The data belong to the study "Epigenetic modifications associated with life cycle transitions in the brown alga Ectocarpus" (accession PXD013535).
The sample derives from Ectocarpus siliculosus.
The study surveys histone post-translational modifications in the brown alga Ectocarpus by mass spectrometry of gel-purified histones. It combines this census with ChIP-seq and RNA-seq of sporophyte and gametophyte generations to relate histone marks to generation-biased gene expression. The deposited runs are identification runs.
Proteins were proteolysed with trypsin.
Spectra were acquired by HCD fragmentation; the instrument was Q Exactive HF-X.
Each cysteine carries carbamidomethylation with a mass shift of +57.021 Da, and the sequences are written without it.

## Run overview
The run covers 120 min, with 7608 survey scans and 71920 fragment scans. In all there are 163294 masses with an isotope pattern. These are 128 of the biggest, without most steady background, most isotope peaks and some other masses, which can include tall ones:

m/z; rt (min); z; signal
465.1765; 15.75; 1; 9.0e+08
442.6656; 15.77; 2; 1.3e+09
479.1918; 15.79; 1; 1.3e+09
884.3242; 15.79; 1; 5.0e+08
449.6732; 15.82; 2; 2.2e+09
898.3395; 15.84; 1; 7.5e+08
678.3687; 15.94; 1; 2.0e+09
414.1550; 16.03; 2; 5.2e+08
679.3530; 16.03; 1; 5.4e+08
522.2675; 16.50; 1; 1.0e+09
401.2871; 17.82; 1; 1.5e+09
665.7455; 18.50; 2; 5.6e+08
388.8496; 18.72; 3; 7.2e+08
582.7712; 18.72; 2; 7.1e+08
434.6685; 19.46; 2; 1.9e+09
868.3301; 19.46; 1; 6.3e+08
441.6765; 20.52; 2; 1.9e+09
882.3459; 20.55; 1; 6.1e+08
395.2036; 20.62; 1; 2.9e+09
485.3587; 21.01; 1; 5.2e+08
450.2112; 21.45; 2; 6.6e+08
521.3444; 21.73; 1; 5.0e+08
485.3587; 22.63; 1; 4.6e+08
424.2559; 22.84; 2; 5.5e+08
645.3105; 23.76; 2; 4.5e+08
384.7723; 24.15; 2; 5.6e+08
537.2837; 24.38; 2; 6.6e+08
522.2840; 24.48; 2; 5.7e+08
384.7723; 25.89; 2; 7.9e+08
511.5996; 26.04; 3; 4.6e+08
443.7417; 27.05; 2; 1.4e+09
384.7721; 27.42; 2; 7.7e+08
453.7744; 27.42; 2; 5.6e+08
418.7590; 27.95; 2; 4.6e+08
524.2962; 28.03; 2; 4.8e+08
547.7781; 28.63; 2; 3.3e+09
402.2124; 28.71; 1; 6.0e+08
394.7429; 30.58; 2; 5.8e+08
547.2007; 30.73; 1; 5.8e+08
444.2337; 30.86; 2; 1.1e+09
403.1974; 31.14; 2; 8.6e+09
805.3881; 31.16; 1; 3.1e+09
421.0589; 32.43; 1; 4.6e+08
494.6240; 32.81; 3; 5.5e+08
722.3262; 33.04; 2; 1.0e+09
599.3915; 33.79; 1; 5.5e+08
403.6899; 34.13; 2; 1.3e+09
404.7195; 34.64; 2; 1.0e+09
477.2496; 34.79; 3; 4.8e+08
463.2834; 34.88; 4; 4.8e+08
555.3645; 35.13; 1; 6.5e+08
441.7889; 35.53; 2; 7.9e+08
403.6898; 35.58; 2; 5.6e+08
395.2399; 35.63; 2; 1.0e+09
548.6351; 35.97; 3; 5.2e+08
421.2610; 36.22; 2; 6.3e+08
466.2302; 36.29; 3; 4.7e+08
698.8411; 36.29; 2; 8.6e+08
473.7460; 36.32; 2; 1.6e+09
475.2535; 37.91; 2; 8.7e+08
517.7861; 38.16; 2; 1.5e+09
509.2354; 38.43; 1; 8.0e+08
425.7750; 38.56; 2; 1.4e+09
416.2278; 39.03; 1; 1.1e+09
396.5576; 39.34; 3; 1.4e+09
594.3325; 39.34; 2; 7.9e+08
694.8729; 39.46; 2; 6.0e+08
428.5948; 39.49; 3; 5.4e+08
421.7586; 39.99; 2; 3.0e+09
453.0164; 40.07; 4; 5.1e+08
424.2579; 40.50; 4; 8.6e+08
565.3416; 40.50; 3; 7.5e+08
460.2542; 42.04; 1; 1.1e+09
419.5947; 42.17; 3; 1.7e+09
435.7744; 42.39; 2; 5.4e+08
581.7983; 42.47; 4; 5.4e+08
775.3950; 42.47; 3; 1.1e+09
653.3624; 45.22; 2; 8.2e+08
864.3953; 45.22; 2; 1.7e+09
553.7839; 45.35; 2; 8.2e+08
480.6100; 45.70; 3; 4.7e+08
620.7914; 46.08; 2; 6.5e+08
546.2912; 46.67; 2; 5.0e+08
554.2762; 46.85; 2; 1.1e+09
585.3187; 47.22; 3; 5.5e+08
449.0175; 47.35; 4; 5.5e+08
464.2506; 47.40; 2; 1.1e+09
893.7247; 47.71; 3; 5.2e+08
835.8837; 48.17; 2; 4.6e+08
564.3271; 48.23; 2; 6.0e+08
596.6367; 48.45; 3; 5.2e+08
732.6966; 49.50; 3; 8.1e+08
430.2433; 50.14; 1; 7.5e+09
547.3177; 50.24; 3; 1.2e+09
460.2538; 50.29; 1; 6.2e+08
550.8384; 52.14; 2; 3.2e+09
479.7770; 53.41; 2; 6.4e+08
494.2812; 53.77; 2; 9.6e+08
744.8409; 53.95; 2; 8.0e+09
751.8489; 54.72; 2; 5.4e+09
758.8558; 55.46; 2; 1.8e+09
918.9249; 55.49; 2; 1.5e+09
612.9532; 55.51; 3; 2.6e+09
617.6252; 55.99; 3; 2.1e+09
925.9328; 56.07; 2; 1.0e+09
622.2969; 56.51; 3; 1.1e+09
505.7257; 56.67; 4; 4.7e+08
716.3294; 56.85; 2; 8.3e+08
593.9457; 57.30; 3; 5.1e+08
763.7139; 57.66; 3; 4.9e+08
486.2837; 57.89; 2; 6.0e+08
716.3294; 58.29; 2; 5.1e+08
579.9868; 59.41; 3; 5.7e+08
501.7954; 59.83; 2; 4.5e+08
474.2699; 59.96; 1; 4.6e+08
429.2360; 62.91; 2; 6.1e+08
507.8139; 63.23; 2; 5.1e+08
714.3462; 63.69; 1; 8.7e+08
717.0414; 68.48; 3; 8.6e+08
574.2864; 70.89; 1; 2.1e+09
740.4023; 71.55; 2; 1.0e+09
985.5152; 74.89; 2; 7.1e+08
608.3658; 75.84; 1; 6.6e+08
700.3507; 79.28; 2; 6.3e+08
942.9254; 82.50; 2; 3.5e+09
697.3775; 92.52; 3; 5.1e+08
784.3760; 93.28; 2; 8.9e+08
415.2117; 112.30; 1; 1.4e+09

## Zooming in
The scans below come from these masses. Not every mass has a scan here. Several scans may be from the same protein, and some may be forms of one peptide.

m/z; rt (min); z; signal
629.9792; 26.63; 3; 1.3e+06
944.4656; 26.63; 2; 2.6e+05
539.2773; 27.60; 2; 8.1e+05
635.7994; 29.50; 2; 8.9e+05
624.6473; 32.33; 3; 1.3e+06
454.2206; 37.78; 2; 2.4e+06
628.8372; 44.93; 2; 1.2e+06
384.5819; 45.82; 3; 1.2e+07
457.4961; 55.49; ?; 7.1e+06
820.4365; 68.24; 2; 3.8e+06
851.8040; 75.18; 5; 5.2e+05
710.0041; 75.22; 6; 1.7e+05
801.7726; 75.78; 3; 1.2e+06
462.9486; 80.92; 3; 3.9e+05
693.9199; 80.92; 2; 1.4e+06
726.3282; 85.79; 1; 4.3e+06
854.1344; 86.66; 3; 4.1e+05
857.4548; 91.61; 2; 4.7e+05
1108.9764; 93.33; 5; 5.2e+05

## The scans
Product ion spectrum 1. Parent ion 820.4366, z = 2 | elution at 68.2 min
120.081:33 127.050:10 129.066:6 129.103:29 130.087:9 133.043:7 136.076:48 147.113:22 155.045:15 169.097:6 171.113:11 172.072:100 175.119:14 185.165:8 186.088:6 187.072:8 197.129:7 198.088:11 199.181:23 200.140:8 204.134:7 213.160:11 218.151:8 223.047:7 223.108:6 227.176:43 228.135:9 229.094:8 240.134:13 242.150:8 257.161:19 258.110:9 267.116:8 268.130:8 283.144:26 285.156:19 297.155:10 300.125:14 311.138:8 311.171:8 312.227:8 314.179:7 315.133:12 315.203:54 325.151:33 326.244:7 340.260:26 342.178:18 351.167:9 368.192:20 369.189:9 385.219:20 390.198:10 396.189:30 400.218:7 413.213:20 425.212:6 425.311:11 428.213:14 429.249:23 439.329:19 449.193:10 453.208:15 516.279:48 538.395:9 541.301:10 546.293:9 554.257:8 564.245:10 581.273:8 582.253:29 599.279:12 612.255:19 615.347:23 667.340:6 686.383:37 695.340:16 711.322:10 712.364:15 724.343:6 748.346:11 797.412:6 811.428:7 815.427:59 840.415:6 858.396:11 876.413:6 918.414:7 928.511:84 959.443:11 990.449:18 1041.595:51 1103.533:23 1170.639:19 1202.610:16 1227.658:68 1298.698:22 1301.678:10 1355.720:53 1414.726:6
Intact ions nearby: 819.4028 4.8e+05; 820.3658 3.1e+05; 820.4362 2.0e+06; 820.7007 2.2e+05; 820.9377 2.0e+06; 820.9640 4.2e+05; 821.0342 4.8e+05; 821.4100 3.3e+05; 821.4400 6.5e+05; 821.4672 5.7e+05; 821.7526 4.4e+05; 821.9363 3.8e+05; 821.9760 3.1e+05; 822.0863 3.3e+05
Ranked matches:
1. GNIGAGEIIEAVSNPAK - 0.99
Protein: Lipoxygenase (LOX1, D7G112)
Peak labels:
  147.113 y1 +K
  218.151 y2 +A
  315.203 y3 +P
  429.249 y4 +N
  516.279 y5 +S
  615.347 y6 +V
  686.383 y7 +A
  815.427 y8 +E
  928.511 y9 +I
  1041.595 y10 +I
  1170.639 y11 +E
  1227.658 y12 +G
  1298.698 y13 +A
  1355.720 y14 +G
  172.072 b2 +GN
  285.156 b3 +I
  342.178 b4 +G
  413.213 b5 +A
  599.279 b7 +GE
  712.364 b8 +I
  129.103 y1-H2O
  130.087 y1-NH3
  200.140 y2-H2O
  797.412 y8-H2O
  155.045 b2-NH3
  268.130 b3-NH3
  325.151 b4-NH3
  396.189 b5-NH3
  453.208 b6-NH3
  581.273 b7-H2O
  582.253 b7-NH3
  695.340 b8-NH3
  257.161 a3
  385.219 a5
  811.428 parent-H2O 2+
  129.066 internal GA
  169.097 internal PA
  171.113 internal IG
  186.088 internal GAG
  187.072 internal GE
  228.135 internal NI
  242.150 internal IGA
  258.110 internal AGE
  315.133 internal GAGE
Further peaks fit a co-eluting peptide: IIIVVINQSDGVDAGK [z=2] - y2 204.134, b2 227.176, b3 340.260, y4 390.198, b4 439.329, b5 538.395, y6 546.293, y8 748.346, y9 876.413, y10 990.449, y11 1103.533, y12 1202.610, y13 1301.678

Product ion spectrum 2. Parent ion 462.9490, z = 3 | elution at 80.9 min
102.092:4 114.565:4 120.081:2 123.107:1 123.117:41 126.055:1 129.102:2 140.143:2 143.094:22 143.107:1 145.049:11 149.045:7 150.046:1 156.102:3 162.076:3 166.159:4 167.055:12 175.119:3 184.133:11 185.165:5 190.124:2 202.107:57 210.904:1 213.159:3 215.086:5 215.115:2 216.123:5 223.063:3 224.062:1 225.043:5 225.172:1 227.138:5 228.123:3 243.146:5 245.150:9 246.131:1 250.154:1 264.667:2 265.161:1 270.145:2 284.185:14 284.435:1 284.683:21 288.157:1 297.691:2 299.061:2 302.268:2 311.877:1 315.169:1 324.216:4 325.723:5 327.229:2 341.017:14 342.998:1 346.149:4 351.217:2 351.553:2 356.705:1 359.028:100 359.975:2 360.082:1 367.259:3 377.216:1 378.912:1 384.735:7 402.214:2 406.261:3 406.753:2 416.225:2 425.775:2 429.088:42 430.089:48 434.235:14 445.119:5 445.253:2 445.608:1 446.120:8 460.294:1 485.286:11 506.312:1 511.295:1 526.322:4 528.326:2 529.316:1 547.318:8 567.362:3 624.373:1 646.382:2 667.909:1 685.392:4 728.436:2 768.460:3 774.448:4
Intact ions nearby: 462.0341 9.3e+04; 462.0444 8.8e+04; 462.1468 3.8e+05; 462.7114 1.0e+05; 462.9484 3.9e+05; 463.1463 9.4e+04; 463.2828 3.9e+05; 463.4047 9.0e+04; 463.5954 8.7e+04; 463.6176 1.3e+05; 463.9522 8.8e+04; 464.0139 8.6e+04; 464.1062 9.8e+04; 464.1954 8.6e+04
Ranked matches:
1. LVSSLLGAVIGTTR - 0.90
Protein: Lipoxygenase (LOX1, D7G112)
Peak labels:
  175.119 y1 +R
  377.216 y3 +TT
  434.235 y4 +G
  547.318 y5 +I
  646.382 y6 +V
  774.448 y8 +GA
  213.159 b2 +LV
  416.225 y4-H2O
  185.165 a2

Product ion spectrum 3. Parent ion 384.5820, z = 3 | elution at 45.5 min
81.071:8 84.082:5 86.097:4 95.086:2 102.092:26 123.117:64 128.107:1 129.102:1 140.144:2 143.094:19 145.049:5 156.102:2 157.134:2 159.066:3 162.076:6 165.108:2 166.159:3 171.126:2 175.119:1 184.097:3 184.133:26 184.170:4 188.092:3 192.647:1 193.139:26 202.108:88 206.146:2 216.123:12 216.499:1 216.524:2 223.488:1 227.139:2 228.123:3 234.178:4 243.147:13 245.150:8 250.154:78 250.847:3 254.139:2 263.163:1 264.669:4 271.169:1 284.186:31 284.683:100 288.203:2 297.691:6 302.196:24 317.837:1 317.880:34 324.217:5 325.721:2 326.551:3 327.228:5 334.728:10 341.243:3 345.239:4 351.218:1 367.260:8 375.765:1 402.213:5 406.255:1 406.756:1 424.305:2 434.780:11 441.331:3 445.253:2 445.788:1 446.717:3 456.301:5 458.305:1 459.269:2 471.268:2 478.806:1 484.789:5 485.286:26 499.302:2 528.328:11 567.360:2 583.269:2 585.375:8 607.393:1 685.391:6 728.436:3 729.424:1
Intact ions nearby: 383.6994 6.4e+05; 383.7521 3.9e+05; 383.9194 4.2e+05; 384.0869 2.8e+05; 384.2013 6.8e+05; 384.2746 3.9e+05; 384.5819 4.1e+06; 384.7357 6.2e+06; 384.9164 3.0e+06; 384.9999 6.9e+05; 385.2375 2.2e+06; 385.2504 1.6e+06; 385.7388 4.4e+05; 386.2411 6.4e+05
Ranked matches: no peptide assigned

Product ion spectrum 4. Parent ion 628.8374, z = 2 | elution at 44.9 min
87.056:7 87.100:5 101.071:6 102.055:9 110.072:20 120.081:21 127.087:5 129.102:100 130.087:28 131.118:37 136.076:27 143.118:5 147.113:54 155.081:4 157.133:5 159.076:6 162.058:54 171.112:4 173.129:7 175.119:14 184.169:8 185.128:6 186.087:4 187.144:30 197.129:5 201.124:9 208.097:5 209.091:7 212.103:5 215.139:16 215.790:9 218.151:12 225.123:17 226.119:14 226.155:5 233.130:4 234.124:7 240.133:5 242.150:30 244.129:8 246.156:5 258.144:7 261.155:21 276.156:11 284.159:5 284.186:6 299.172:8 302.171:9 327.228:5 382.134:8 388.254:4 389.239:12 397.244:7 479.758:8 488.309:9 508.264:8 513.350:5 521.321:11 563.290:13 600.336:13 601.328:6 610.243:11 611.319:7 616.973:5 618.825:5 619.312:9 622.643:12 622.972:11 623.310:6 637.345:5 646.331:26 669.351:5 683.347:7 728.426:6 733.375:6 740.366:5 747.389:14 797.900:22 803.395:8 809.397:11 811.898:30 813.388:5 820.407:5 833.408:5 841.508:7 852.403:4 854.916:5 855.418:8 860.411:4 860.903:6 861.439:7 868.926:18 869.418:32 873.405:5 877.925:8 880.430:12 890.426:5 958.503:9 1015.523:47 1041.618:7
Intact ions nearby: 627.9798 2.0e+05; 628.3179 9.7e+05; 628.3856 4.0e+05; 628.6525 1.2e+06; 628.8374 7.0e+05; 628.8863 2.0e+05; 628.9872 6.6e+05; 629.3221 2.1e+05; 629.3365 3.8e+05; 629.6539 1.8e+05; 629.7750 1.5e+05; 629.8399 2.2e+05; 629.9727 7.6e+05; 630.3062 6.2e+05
Ranked matches:
1. LQGPNCVVLEK - 0.99
Protein: Lipoxygenase (LOX1, D7G112)
Peak labels:
  147.113 y1 +K
  276.156 y2 +E
  389.239 y3 +L
  488.309 y4 +V
  958.503 y8
  479.758 y8 2+
  1015.523 y9 +G
  508.264 y9 2+
  242.150 b2 +LQ
  299.172 b3 +G
  129.102 y1-H2O
  130.087 y1-NH3
  258.144 y2-H2O
  563.290 y10-H2O 2+
  225.123 b2-NH3
  87.056 Imm-N
  101.071 Imm-Q
  102.055 Imm-E
Further peaks fit a co-eluting peptide: TLSIIKPDAVAK [z=2] - b2 215.139, y2 218.151, b3 302.171, y4 388.254, y6 600.336, y7 728.426

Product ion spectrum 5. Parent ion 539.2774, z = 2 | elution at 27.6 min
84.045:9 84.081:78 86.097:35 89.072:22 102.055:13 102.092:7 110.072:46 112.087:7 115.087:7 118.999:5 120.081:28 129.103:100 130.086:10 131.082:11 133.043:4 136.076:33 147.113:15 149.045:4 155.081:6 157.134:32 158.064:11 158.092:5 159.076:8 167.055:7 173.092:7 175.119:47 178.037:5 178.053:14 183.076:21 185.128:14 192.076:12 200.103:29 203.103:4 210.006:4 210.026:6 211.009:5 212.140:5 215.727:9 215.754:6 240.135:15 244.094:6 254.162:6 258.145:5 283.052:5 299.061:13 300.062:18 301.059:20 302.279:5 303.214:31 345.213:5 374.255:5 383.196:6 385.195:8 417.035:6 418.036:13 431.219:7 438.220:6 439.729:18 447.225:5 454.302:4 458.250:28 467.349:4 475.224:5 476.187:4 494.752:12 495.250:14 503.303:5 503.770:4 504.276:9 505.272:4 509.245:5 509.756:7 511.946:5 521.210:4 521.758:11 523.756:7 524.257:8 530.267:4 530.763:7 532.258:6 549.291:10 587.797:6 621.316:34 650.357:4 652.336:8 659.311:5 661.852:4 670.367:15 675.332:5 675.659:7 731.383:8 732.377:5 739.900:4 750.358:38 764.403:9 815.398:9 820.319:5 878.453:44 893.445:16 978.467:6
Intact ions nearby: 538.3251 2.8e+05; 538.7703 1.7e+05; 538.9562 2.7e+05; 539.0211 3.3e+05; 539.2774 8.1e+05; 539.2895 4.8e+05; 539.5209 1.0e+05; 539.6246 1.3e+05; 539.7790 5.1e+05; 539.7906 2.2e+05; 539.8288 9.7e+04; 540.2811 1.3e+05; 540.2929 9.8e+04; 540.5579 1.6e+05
Ranked matches:
1. AQKEYPWR - 0.80
Protein: Lipoxygenase (LOX1, D7G112), if the peptide is right
Peak labels:
  175.119 y1 +R
  458.250 y3 +PW
  621.316 y4 +Y
  750.358 y5 +E
  878.453 y6 +K
  439.729 y6 2+
  200.103 b2 +AQ
  158.092 y1-NH3
  431.219 y6-NH3 2+
  494.752 y7-H2O 2+
  495.250 y7-NH3 2+
  183.076 b2-NH3
  530.267 parent-H2O 2+
  530.763 parent-NH3 2+
  84.045 Imm-E-H2O
  84.081 Imm-K-NH3
  102.055 Imm-E
  112.087 Imm-R-NH3
  136.076 Imm-Y

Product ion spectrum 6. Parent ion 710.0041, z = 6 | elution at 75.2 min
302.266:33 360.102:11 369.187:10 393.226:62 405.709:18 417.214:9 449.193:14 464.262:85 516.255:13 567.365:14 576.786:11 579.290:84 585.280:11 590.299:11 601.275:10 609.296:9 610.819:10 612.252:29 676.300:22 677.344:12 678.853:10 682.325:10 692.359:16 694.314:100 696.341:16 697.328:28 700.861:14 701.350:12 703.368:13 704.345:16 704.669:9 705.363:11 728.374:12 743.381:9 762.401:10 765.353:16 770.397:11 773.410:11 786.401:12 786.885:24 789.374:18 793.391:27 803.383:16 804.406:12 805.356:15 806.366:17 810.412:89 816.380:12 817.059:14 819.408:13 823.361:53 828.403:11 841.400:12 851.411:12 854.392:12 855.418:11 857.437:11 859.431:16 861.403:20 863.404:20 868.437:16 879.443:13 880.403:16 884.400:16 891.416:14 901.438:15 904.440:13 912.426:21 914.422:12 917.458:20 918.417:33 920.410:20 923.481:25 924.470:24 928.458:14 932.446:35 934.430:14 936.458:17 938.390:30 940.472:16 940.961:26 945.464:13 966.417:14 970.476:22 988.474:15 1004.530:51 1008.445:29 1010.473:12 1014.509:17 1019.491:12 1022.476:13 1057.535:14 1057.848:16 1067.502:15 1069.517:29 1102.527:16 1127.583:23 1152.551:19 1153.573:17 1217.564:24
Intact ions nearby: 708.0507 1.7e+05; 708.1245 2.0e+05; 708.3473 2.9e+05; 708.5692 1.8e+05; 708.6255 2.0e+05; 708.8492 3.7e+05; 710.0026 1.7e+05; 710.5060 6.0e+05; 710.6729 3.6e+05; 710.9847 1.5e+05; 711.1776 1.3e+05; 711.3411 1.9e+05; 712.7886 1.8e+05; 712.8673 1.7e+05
Ranked matches:
1. INDRPVDINDYEDLHAYPIKKPDSVFDFDEDDAFAR - 0.90
Protein: Lipoxygenase (LOX1, D7G112)
Peak labels:
  393.226 y3 +FAR
  464.262 y4 +A
  579.290 y5 +D
  694.314 y6 +D
  823.361 y7 +E
  938.390 y8 +D
  810.412 b7
  405.709 b7 2+
  576.786 b10 2+ +IND
  1022.476 b17 2+
  676.300 y6-H2O
  805.356 y7-H2O
  793.391 b7-NH3
  360.102 internal DED
  369.187 internal DRP

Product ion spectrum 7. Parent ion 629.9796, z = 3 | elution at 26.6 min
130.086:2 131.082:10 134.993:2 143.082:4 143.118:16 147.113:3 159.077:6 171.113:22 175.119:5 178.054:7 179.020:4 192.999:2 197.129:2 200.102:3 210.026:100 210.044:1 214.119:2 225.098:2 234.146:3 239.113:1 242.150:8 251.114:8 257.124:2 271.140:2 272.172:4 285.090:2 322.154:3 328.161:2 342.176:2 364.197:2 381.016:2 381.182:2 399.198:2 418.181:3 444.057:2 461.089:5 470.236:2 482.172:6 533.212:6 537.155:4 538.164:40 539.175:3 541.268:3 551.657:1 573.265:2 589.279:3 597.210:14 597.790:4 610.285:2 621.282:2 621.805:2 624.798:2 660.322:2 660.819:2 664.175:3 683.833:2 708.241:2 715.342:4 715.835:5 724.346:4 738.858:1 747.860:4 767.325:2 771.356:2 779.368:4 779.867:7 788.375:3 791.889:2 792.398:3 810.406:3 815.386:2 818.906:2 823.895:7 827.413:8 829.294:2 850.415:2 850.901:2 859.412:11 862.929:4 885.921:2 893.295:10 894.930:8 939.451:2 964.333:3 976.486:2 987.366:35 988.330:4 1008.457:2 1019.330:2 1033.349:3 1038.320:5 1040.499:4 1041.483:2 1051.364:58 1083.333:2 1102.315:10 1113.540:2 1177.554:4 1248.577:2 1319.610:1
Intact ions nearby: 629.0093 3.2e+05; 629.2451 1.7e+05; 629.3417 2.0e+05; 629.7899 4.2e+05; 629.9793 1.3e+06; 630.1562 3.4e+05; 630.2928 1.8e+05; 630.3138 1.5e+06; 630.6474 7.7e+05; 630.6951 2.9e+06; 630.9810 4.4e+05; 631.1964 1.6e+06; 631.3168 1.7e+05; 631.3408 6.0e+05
Ranked matches:
1. VAAAQQAAHTESLQTM[+15.9949]SK - 0.99
Protein: Nucleoid-associated protein (Esi_0030_0076, D8LKH7)
Peak labels:
  147.113 y1 +K
  234.146 y2 +S
  381.182 y3 +M[+15.9949]
  610.285 y5 +QT
  810.406 y7 +SL
  939.451 y8 +E
  1040.499 y9 +T
  1177.554 y10 +H
  589.279 y10 2+
  1248.577 y11 +A
  624.798 y11 2+
  660.322 y12 2+ +A
  724.346 y13 2+ +Q
  788.375 y14 2+ +Q
  823.895 y15 2+ +A
  859.412 y16 2+ +A
  894.930 y17 2+ +A
  171.113 b2 +VA
  242.150 b3 +A
  130.086 y1-NH3
  792.398 y7-H2O
  715.342 y13-H2O 2+
  715.835 y13-NH3 2+
  779.368 y14-H2O 2+
  779.867 y14-NH3 2+
  815.386 y15-NH3 2+
  827.413 y16-CH4SO 2+
  850.415 y16-H2O 2+
  850.901 y16-NH3 2+
  862.929 y17-CH4SO 2+
  885.921 y17-H2O 2+
  143.118 a2
  214.119 internal AAA
  271.140 internal AAQ
  328.161 internal AQQ
  342.176 internal AAAQ
  399.198 internal AAQQ
  660.819 y12 2+ isotope

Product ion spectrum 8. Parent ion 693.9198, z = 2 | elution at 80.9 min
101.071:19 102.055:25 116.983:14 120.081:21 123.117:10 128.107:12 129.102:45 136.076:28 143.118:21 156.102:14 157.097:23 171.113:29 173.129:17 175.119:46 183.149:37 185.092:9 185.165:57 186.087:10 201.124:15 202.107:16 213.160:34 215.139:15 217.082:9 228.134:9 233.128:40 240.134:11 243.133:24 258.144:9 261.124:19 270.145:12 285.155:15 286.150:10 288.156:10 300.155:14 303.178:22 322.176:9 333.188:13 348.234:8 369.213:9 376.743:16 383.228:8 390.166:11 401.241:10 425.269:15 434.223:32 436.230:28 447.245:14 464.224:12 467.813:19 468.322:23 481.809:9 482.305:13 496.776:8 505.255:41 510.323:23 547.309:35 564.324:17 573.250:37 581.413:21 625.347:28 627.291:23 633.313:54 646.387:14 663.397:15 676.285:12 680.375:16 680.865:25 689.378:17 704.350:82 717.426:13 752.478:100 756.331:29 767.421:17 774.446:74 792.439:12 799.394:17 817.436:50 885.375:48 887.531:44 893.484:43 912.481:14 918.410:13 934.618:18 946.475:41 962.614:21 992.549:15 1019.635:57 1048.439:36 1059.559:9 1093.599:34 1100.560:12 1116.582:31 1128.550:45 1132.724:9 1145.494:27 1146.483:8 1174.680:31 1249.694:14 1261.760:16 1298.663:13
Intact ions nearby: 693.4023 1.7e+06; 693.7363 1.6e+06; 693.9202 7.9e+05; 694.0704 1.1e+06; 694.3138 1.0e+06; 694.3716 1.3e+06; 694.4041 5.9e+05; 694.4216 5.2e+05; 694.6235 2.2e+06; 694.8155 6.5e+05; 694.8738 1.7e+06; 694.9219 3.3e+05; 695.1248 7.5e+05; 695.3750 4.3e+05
Same neutral mass as scan 2, in a different charge state and at about the same time. Shared peaks include that scan's b2, y1, y6 and y8.
Ranked matches:
1. LVSSLLGAVIGTTR - 0.99
Protein: Lipoxygenase (LOX1, D7G112)
Peak labels:
  175.119 y1 +R
  646.387 y6
  717.426 y7 +A
  774.446 y8 +G
  887.531 y9 +L
  1174.680 y12 +SSL
  213.160 b2 +LV
  369.213 b4-H2O
  185.165 a2
Further peaks fit a co-eluting peptide: RLVVIGGGPIGLELAQAMQR [z=3] - y2 303.178, y4 505.255, b5 581.413, y5 633.313, y6 704.350, b8 752.478, y7 817.436, y8 946.475, b10 962.614, b11 1019.635, y9 1059.559, y10 1116.582, b12 1132.724, b13 1261.760

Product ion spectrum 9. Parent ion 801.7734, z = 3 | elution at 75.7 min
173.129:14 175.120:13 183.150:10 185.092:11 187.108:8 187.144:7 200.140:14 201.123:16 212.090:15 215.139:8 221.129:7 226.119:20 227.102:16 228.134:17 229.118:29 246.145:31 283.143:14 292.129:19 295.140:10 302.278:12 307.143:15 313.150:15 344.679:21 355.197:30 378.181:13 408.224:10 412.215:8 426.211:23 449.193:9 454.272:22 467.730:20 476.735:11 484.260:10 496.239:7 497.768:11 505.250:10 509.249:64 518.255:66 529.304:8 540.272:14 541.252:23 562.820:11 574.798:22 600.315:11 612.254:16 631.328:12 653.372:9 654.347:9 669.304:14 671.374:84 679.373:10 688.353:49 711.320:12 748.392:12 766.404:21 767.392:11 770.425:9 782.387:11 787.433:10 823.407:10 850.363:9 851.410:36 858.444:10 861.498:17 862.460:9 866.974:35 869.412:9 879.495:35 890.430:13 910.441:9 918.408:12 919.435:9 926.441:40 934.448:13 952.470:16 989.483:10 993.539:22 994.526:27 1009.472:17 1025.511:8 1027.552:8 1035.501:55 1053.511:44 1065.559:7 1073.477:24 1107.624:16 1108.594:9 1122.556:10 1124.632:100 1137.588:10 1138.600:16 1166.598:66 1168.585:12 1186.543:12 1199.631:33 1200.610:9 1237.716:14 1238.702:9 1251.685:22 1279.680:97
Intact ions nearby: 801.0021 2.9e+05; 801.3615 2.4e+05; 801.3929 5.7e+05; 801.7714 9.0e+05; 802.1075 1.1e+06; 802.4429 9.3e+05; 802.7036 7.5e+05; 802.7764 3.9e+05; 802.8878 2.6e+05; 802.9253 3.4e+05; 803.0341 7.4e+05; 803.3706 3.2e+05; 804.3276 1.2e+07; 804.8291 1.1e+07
Ranked matches:
1. RAAANFGYTTLLPEKVPQSINI - 0.99
Protein: Lipoxygenase (LOX1, D7G112)
Peak labels:
  246.145 y2 +NI
  671.374 y6
  1124.632 y10
  562.820 y10 2+
  1237.716 y11 +L
  484.260 b5
  631.328 b6 +F
  688.353 b7 +G
  344.679 b7 2+
  851.410 b8 +Y
  426.211 b8 2+
  952.470 b9 +T
  476.735 b9 2+
  1053.511 b10 +T
  1166.598 b11 +L
  1279.680 b12 +L
  866.974 b16 2+
  229.118 y2-NH3
  654.347 y6-NH3
  934.448 b9-H2O
  467.730 b9-H2O 2+
  1035.501 b10-H2O
  518.255 b10-H2O 2+
  574.798 b11-H2O 2+
  1025.511 a10
  1138.600 a11
  1251.685 a12
  173.129 internal SI-CO
  187.144 internal TL-CO
  201.123 internal SI
  215.139 internal TL
  226.119 internal PQ
  227.102 internal PE
  295.140 internal PQS-H2O
  313.150 internal PQS
  355.197 internal PEK
  679.373 internal PEKVPQ
Further peaks fit a co-eluting peptide: INTDYQDLEQLM[+15.9949]GSIQYACK [z=3] - b2 228.134, y2 307.143, y3 378.181, y5 669.304, y6 782.387, b7 850.363, y8 926.441, y9 1073.477

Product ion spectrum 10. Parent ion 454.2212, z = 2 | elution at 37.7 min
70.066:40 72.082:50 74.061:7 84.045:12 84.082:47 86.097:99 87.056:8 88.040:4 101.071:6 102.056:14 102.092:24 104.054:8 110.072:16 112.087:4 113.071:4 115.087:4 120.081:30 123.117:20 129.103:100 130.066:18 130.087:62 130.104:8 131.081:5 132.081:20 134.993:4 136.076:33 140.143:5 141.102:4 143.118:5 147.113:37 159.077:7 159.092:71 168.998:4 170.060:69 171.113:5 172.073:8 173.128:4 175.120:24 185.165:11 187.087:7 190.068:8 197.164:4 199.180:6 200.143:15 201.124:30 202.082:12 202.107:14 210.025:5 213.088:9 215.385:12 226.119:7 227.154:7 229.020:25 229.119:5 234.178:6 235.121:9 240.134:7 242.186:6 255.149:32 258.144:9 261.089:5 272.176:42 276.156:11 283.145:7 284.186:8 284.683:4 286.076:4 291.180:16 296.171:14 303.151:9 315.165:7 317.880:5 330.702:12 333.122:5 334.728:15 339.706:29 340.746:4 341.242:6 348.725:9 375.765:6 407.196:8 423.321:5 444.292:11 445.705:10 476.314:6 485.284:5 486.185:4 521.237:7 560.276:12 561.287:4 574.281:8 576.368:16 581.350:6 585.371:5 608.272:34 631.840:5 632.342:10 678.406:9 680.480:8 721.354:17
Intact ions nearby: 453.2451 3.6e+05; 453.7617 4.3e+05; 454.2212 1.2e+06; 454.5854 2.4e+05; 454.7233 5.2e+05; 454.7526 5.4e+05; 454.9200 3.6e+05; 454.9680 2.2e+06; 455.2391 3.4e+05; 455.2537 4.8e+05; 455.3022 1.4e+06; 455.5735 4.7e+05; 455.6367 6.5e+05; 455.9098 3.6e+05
Ranked matches:
1. WLSNMEK - 0.99
Protein: Glutathione S-transferase (GST, D7FHE9)
Peak labels:
  147.113 y1 +K
  276.156 y2 +E
  407.196 y3 +M
  521.237 y4 +N
  608.272 y5 +S
  721.354 y6 +L
  129.103 y1-H2O
  130.087 y1-NH3
  258.144 y2-H2O
  272.176 a2
  445.705 parent-NH3 2+
  315.165 internal LSN
  333.122 internal SNM
  84.045 Imm-E-H2O
  84.082 Imm-K-NH3
  86.097 Imm-L/I
  87.056 Imm-N
  102.056 Imm-E
  104.054 Imm-M
  159.092 Imm-W
  130.104 y1-H2O isotope

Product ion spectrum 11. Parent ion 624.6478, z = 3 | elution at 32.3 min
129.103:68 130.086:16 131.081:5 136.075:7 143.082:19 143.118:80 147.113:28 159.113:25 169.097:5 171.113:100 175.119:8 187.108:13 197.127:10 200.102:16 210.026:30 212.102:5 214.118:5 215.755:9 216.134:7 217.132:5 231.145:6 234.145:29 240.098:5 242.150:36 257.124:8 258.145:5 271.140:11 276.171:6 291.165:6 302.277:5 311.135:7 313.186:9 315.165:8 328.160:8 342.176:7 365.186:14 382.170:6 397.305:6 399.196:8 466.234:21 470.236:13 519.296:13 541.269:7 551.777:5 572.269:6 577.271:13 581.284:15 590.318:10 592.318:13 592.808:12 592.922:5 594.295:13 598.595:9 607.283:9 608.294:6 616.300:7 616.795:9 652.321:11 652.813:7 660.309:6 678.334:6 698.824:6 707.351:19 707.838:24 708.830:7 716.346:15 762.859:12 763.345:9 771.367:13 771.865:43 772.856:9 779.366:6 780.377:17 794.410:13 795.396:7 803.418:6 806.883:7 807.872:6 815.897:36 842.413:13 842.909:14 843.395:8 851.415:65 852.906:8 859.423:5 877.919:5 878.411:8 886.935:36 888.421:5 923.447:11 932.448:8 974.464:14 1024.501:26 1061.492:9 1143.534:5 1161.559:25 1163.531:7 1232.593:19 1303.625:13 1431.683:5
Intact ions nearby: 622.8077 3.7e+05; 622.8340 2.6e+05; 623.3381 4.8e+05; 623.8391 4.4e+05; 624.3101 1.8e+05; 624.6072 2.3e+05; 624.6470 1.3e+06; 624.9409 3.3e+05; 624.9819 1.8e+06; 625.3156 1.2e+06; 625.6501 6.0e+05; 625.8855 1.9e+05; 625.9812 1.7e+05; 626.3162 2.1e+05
Compared with scan 7, this peptide measures about 16.00 Da lighter. Recurring here: that scan's b2, b3, y1 and y2. Shifted by that mass: scan 7's y3 to 365.186, y5 to 594.295, y7 to 794.410, y8 to 923.447, y9 to 1024.501.
Ranked matches:
1. VAAAQQAAHTESLQTMSK - 0.99
Protein: Nucleoid-associated protein (Esi_0030_0076, D8LKH7)
Peak labels:
  147.113 y1 +K
  234.145 y2 +S
  365.186 y3 +M
  466.234 y4 +T
  594.295 y5 +Q
  794.410 y7 +SL
  923.447 y8 +E
  1024.501 y9 +T
  1161.559 y10 +H
  581.284 y10 2+
  1232.593 y11 +A
  616.795 y11 2+
  1303.625 y12 +A
  652.321 y12 2+
  1431.683 y13 +Q
  716.346 y13 2+
  780.377 y14 2+ +Q
  815.897 y15 2+ +A
  851.415 y16 2+ +A
  886.935 y17 2+ +A
  171.113 b2 +VA
  242.150 b3 +A
  313.186 b4 +A
  129.103 y1-H2O
  130.086 y1-NH3
  216.134 y2-H2O
  577.271 y5-NH3
  608.294 y11-NH3 2+
  707.351 y13-H2O 2+
  707.838 y13-NH3 2+
  771.367 y14-H2O 2+
  771.865 y14-NH3 2+
  806.883 y15-H2O 2+
  842.413 y16-H2O 2+
  842.909 y16-NH3 2+
  877.919 y17-H2O 2+
  878.411 y17-NH3 2+
  1061.492 b11-NH3
  143.118 a2
  143.082 internal AA
  200.102 internal AQ
  214.118 internal AAA
  257.124 internal QQ
  271.140 internal AAQ
  328.160 internal AQQ
  342.176 internal AAAQ
  399.196 internal AAQQ

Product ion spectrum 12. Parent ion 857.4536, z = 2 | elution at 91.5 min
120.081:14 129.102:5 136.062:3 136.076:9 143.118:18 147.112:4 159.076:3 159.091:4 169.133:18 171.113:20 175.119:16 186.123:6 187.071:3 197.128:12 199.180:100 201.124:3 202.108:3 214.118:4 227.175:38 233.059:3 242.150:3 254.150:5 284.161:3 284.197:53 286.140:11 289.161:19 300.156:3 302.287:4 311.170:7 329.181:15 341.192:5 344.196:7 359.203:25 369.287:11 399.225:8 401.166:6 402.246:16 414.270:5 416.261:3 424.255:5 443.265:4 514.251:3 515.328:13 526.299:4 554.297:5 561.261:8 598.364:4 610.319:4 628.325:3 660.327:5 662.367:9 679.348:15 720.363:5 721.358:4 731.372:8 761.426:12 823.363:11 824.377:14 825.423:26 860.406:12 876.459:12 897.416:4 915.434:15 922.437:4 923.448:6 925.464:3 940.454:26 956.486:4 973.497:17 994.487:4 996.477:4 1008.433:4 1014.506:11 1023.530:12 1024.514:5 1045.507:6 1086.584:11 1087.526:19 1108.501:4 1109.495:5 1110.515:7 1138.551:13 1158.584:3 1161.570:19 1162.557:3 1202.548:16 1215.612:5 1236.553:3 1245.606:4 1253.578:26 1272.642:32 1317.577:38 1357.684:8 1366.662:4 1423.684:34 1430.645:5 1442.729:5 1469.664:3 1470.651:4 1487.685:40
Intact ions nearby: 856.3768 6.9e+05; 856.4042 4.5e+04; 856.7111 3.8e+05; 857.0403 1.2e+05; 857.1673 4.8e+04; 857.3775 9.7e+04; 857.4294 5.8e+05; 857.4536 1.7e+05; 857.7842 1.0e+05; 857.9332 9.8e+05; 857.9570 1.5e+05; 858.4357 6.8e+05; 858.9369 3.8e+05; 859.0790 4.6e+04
Ranked matches:
1. GTIGIGEIIEAVSDPSR - 0.99
Protein: a variant or close relative of Lipoxygenase (LOX1, D7G112)
Peak labels:
  175.119 y1 +R
  359.203 y3 +PS
  561.261 y5 +SD
  660.327 y6 +V
  731.372 y7 +A
  860.406 y8 +E
  973.497 y9 +I
  1086.584 y10 +I
  1215.612 y11 +E
  1272.642 y12 +G
  1442.729 y14 +GI
  159.076 b2 +GT
  329.181 b4 +IG
  628.325 b7 +IGE
  341.192 y3-H2O
  956.486 y9-NH3
  254.150 b3-H2O
  311.170 b4-H2O
  424.255 b5-H2O
  610.319 b7-H2O
Further peaks fit a co-eluting peptide: LIGLDDFDYM[+15.9949]LLNR [z=2] - b2 227.175, b3 284.197, y2 289.161, y3 402.246, y4 515.328, y5 662.367, y6 825.423, y7 940.454, y8 1087.526, y9 1202.548, y10 1317.577, y12 1487.685

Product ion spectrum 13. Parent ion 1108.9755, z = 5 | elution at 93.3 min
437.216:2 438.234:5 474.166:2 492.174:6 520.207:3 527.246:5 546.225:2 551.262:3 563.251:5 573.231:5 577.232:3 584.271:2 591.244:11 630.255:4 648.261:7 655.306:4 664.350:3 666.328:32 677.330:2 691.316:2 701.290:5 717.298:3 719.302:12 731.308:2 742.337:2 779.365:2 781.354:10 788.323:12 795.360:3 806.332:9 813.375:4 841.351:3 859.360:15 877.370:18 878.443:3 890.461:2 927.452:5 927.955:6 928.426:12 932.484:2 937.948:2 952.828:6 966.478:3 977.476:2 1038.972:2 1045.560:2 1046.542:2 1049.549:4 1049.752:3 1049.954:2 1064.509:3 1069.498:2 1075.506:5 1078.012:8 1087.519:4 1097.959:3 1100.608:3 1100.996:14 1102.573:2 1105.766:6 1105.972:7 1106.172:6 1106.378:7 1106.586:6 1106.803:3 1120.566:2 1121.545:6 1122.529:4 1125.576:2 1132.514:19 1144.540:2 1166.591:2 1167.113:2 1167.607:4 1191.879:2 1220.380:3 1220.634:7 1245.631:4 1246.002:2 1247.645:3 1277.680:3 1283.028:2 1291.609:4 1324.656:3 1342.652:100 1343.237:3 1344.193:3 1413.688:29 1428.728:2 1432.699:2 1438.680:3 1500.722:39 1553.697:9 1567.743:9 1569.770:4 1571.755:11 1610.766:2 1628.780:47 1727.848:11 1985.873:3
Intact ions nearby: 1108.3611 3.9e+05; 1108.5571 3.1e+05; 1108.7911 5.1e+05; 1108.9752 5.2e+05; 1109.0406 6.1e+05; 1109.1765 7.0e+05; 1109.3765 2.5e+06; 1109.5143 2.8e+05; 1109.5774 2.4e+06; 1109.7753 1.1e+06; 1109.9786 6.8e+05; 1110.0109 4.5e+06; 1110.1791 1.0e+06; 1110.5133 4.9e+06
Ranked matches: unknown

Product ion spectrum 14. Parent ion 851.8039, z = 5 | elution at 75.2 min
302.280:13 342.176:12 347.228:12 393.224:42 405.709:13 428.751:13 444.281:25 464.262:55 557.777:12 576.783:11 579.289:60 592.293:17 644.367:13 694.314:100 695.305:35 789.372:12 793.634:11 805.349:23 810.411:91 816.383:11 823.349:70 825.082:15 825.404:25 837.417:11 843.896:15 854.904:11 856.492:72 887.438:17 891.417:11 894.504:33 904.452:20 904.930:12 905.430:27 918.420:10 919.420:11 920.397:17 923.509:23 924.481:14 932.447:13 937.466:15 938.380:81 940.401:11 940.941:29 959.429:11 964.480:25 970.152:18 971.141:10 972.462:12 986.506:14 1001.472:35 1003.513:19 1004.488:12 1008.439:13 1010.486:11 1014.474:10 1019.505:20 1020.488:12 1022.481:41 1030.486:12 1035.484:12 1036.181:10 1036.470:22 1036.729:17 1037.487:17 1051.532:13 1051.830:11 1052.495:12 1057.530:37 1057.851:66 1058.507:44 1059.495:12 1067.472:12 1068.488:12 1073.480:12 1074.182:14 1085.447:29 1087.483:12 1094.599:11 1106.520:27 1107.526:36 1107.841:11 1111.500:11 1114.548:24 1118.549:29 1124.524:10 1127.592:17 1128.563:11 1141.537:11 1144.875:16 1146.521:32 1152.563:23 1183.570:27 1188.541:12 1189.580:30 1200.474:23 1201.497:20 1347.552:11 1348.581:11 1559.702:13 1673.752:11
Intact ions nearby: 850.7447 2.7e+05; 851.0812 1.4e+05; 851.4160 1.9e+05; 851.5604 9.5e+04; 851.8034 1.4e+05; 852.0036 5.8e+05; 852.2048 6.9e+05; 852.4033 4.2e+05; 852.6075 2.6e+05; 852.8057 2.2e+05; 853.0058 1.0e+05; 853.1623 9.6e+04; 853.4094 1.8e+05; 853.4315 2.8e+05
The same neutral mass as scan 6, in a different charge state and at about the same time. Shared peaks include scan 6's b10 2+, b17 2+, y3, y4, y5, y6, y7 and y8.
Ranked matches:
1. INDRPVDINDYEDLHAYPIKKPDSVFDFDEDDAFAR - 0.99
Protein: Lipoxygenase (LOX1, D7G112)
Peak labels:
  393.224 y3 +FAR
  464.262 y4 +A
  579.289 y5 +D
  694.314 y6 +D
  823.349 y7 +E
  938.380 y8 +D
  1085.447 y9 +F
  1200.474 y10 +D
  1347.552 y11 +F
  1001.472 y17 2+
  1106.520 y19 2+ +PI
  1073.480 y27 3+
  1111.500 y28 3+ +N
  810.411 b7
  405.709 b7 2+
  923.509 b8 +I
  1152.563 b10 +ND
  576.783 b10 2+
  1559.702 b13 +YED
  905.430 b15 2+ +LH
  940.941 b16 2+ +A
  1022.481 b17 2+ +Y
  837.417 b21 3+
  970.152 b25 3+
  1057.530 b27 3+ +FD
  1144.875 b29 3+ +FD
  805.349 y7-H2O
  932.447 b16-NH3 2+
  1118.549 b19-H2O 2+

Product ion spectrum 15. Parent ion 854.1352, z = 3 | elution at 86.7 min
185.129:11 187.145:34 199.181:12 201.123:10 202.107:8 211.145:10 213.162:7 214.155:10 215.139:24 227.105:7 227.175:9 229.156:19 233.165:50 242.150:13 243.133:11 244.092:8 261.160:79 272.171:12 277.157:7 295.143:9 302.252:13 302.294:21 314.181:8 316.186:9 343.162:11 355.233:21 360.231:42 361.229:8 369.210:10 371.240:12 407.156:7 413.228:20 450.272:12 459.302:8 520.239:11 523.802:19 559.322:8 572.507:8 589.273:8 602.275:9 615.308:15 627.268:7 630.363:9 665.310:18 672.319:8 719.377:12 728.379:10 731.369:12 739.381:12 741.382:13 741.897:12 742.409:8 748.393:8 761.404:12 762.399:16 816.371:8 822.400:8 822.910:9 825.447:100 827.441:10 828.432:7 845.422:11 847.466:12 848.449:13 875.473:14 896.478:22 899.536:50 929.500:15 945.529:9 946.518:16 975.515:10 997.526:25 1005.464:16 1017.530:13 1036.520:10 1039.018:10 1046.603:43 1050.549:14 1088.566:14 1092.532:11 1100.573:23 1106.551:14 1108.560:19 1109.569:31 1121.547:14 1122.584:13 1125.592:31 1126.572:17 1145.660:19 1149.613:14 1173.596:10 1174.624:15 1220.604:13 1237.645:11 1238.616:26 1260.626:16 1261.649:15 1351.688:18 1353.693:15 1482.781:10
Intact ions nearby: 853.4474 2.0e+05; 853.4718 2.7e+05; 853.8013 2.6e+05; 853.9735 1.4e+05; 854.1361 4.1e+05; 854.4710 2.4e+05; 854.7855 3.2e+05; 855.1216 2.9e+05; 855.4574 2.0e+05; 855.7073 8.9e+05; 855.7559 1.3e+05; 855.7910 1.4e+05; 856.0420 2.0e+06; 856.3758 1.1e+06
Ranked matches:
1. LFVVDQYIVKEVQTAPLEDVPR via the M+2 peak - 0.98
Protein: Lipoxygenase (LOX1, D7G112)
Peak labels:
  272.171 y2 +PR
  371.240 y3 +V
  615.308 y5 +ED
  825.447 y7 +PL
  413.228 y7 2+
  896.478 y8 +A
  997.526 y9 +T
  1125.592 y10 +Q
  1353.693 y12 +EV
  847.466 y15 2+ +IVK
  1050.549 y18 2+ +DQY
  1149.613 y20 2+ +VV
  261.160 b2 +LF
  360.231 b3 +V
  459.302 b4 +V
  1108.560 y10-NH3
  233.165 a2
  343.162 internal VDQ
  407.156 internal DQY
  520.239 internal DQYI
  1109.569 y10-NH3 isotope

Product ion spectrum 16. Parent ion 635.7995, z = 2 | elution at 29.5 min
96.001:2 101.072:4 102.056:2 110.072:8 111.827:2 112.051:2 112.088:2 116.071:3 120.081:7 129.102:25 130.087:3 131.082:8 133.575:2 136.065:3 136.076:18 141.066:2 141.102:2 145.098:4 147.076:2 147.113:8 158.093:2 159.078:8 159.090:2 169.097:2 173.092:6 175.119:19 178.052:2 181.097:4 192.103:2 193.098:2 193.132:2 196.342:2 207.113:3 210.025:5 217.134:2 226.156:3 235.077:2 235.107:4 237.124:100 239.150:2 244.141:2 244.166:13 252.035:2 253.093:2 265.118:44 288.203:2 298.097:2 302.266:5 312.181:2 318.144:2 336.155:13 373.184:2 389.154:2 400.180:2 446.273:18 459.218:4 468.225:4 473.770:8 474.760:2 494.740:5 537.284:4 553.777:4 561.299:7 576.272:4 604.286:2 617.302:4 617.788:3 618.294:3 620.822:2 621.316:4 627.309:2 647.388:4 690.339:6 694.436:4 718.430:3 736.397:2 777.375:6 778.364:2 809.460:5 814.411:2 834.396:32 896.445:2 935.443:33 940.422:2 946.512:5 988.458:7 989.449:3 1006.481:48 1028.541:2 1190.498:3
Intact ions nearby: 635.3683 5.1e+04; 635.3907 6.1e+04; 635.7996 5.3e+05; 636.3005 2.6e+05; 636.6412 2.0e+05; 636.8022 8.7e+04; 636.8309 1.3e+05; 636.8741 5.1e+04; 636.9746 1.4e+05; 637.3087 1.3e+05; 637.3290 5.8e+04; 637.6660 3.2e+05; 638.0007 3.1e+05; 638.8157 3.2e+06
Ranked matches:
1. TYATGSEDGTIR - 0.99
Protein: Serine-threonine kinase receptor-associated protein (Esi_0076_0107, D8LST9)
Peak labels:
  175.119 y1 +R
  288.203 y2 +I
  446.273 y4 +GT
  561.299 y5 +D
  690.339 y6 +E
  777.375 y7 +S
  834.396 y8 +G
  935.443 y9 +T
  468.225 y9 2+
  1006.481 y10 +A
  265.118 b2 +TY
  336.155 b3 +A
  158.093 y1-NH3
  459.218 y9-H2O 2+
  989.449 y10-NH3
  494.740 y10-H2O 2+
  576.272 y11-H2O 2+
  318.144 b3-H2O
  237.124 a2
  131.082 internal TG-CO
  141.066 internal TG-H2O
  145.098 internal AT-CO
  159.078 internal TG
  173.092 internal AT
  207.113 internal YA-CO
  235.107 internal YA
  102.056 Imm-E
  112.088 Imm-R-NH3
  136.076 Imm-Y

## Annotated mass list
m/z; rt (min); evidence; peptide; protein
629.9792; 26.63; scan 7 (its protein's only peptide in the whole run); VAAAQQAAHTESLQTM[+15.9949]SK; Nucleoid-associated protein (D8LKH7) (rests on one peptide)
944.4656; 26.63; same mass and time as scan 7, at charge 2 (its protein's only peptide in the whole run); VAAAQQAAHTESLQTM[+15.9949]SK; Nucleoid-associated protein (D8LKH7) (rests on one peptide)
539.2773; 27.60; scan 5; AQKEYPWR (uncertain); LOX1, if the peptide is right
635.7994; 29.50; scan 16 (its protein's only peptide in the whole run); TYATGSEDGTIR; Serine-threonine kinase receptor-associated protein (D8LST9) (rests on one peptide)
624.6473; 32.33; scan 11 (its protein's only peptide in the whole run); VAAAQQAAHTESLQTMSK; Nucleoid-associated protein (D8LKH7) (rests on one peptide)
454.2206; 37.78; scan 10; WLSNMEK; GST
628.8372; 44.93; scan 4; LQGPNCVVLEK; LOX1
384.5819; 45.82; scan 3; not assigned; -
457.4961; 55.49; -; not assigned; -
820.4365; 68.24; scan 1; GNIGAGEIIEAVSNPAK; LOX1
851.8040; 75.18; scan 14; INDRPVDINDYEDLHAYPIKKPDSVFDFDEDDAFAR; LOX1
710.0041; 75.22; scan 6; INDRPVDINDYEDLHAYPIKKPDSVFDFDEDDAFAR; LOX1
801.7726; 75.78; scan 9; RAAANFGYTTLLPEKVPQSINI; LOX1
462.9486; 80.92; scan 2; LVSSLLGAVIGTTR; LOX1
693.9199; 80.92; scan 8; LVSSLLGAVIGTTR; LOX1
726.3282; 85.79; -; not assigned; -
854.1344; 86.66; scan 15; LFVVDQYIVKEVQTAPLEDVPR via the M+2 peak; LOX1
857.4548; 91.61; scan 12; GTIGIGEIIEAVSDPSR; a variant or close relative of LOX1
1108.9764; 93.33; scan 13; not assigned; -

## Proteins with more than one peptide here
- Scans 1, 2, 4, 6, 8, 9, 12, 14 and 15: 7 peptides of Lipoxygenase (LOX1, D7G112) or of its close relatives. Scan 5 may belong here too.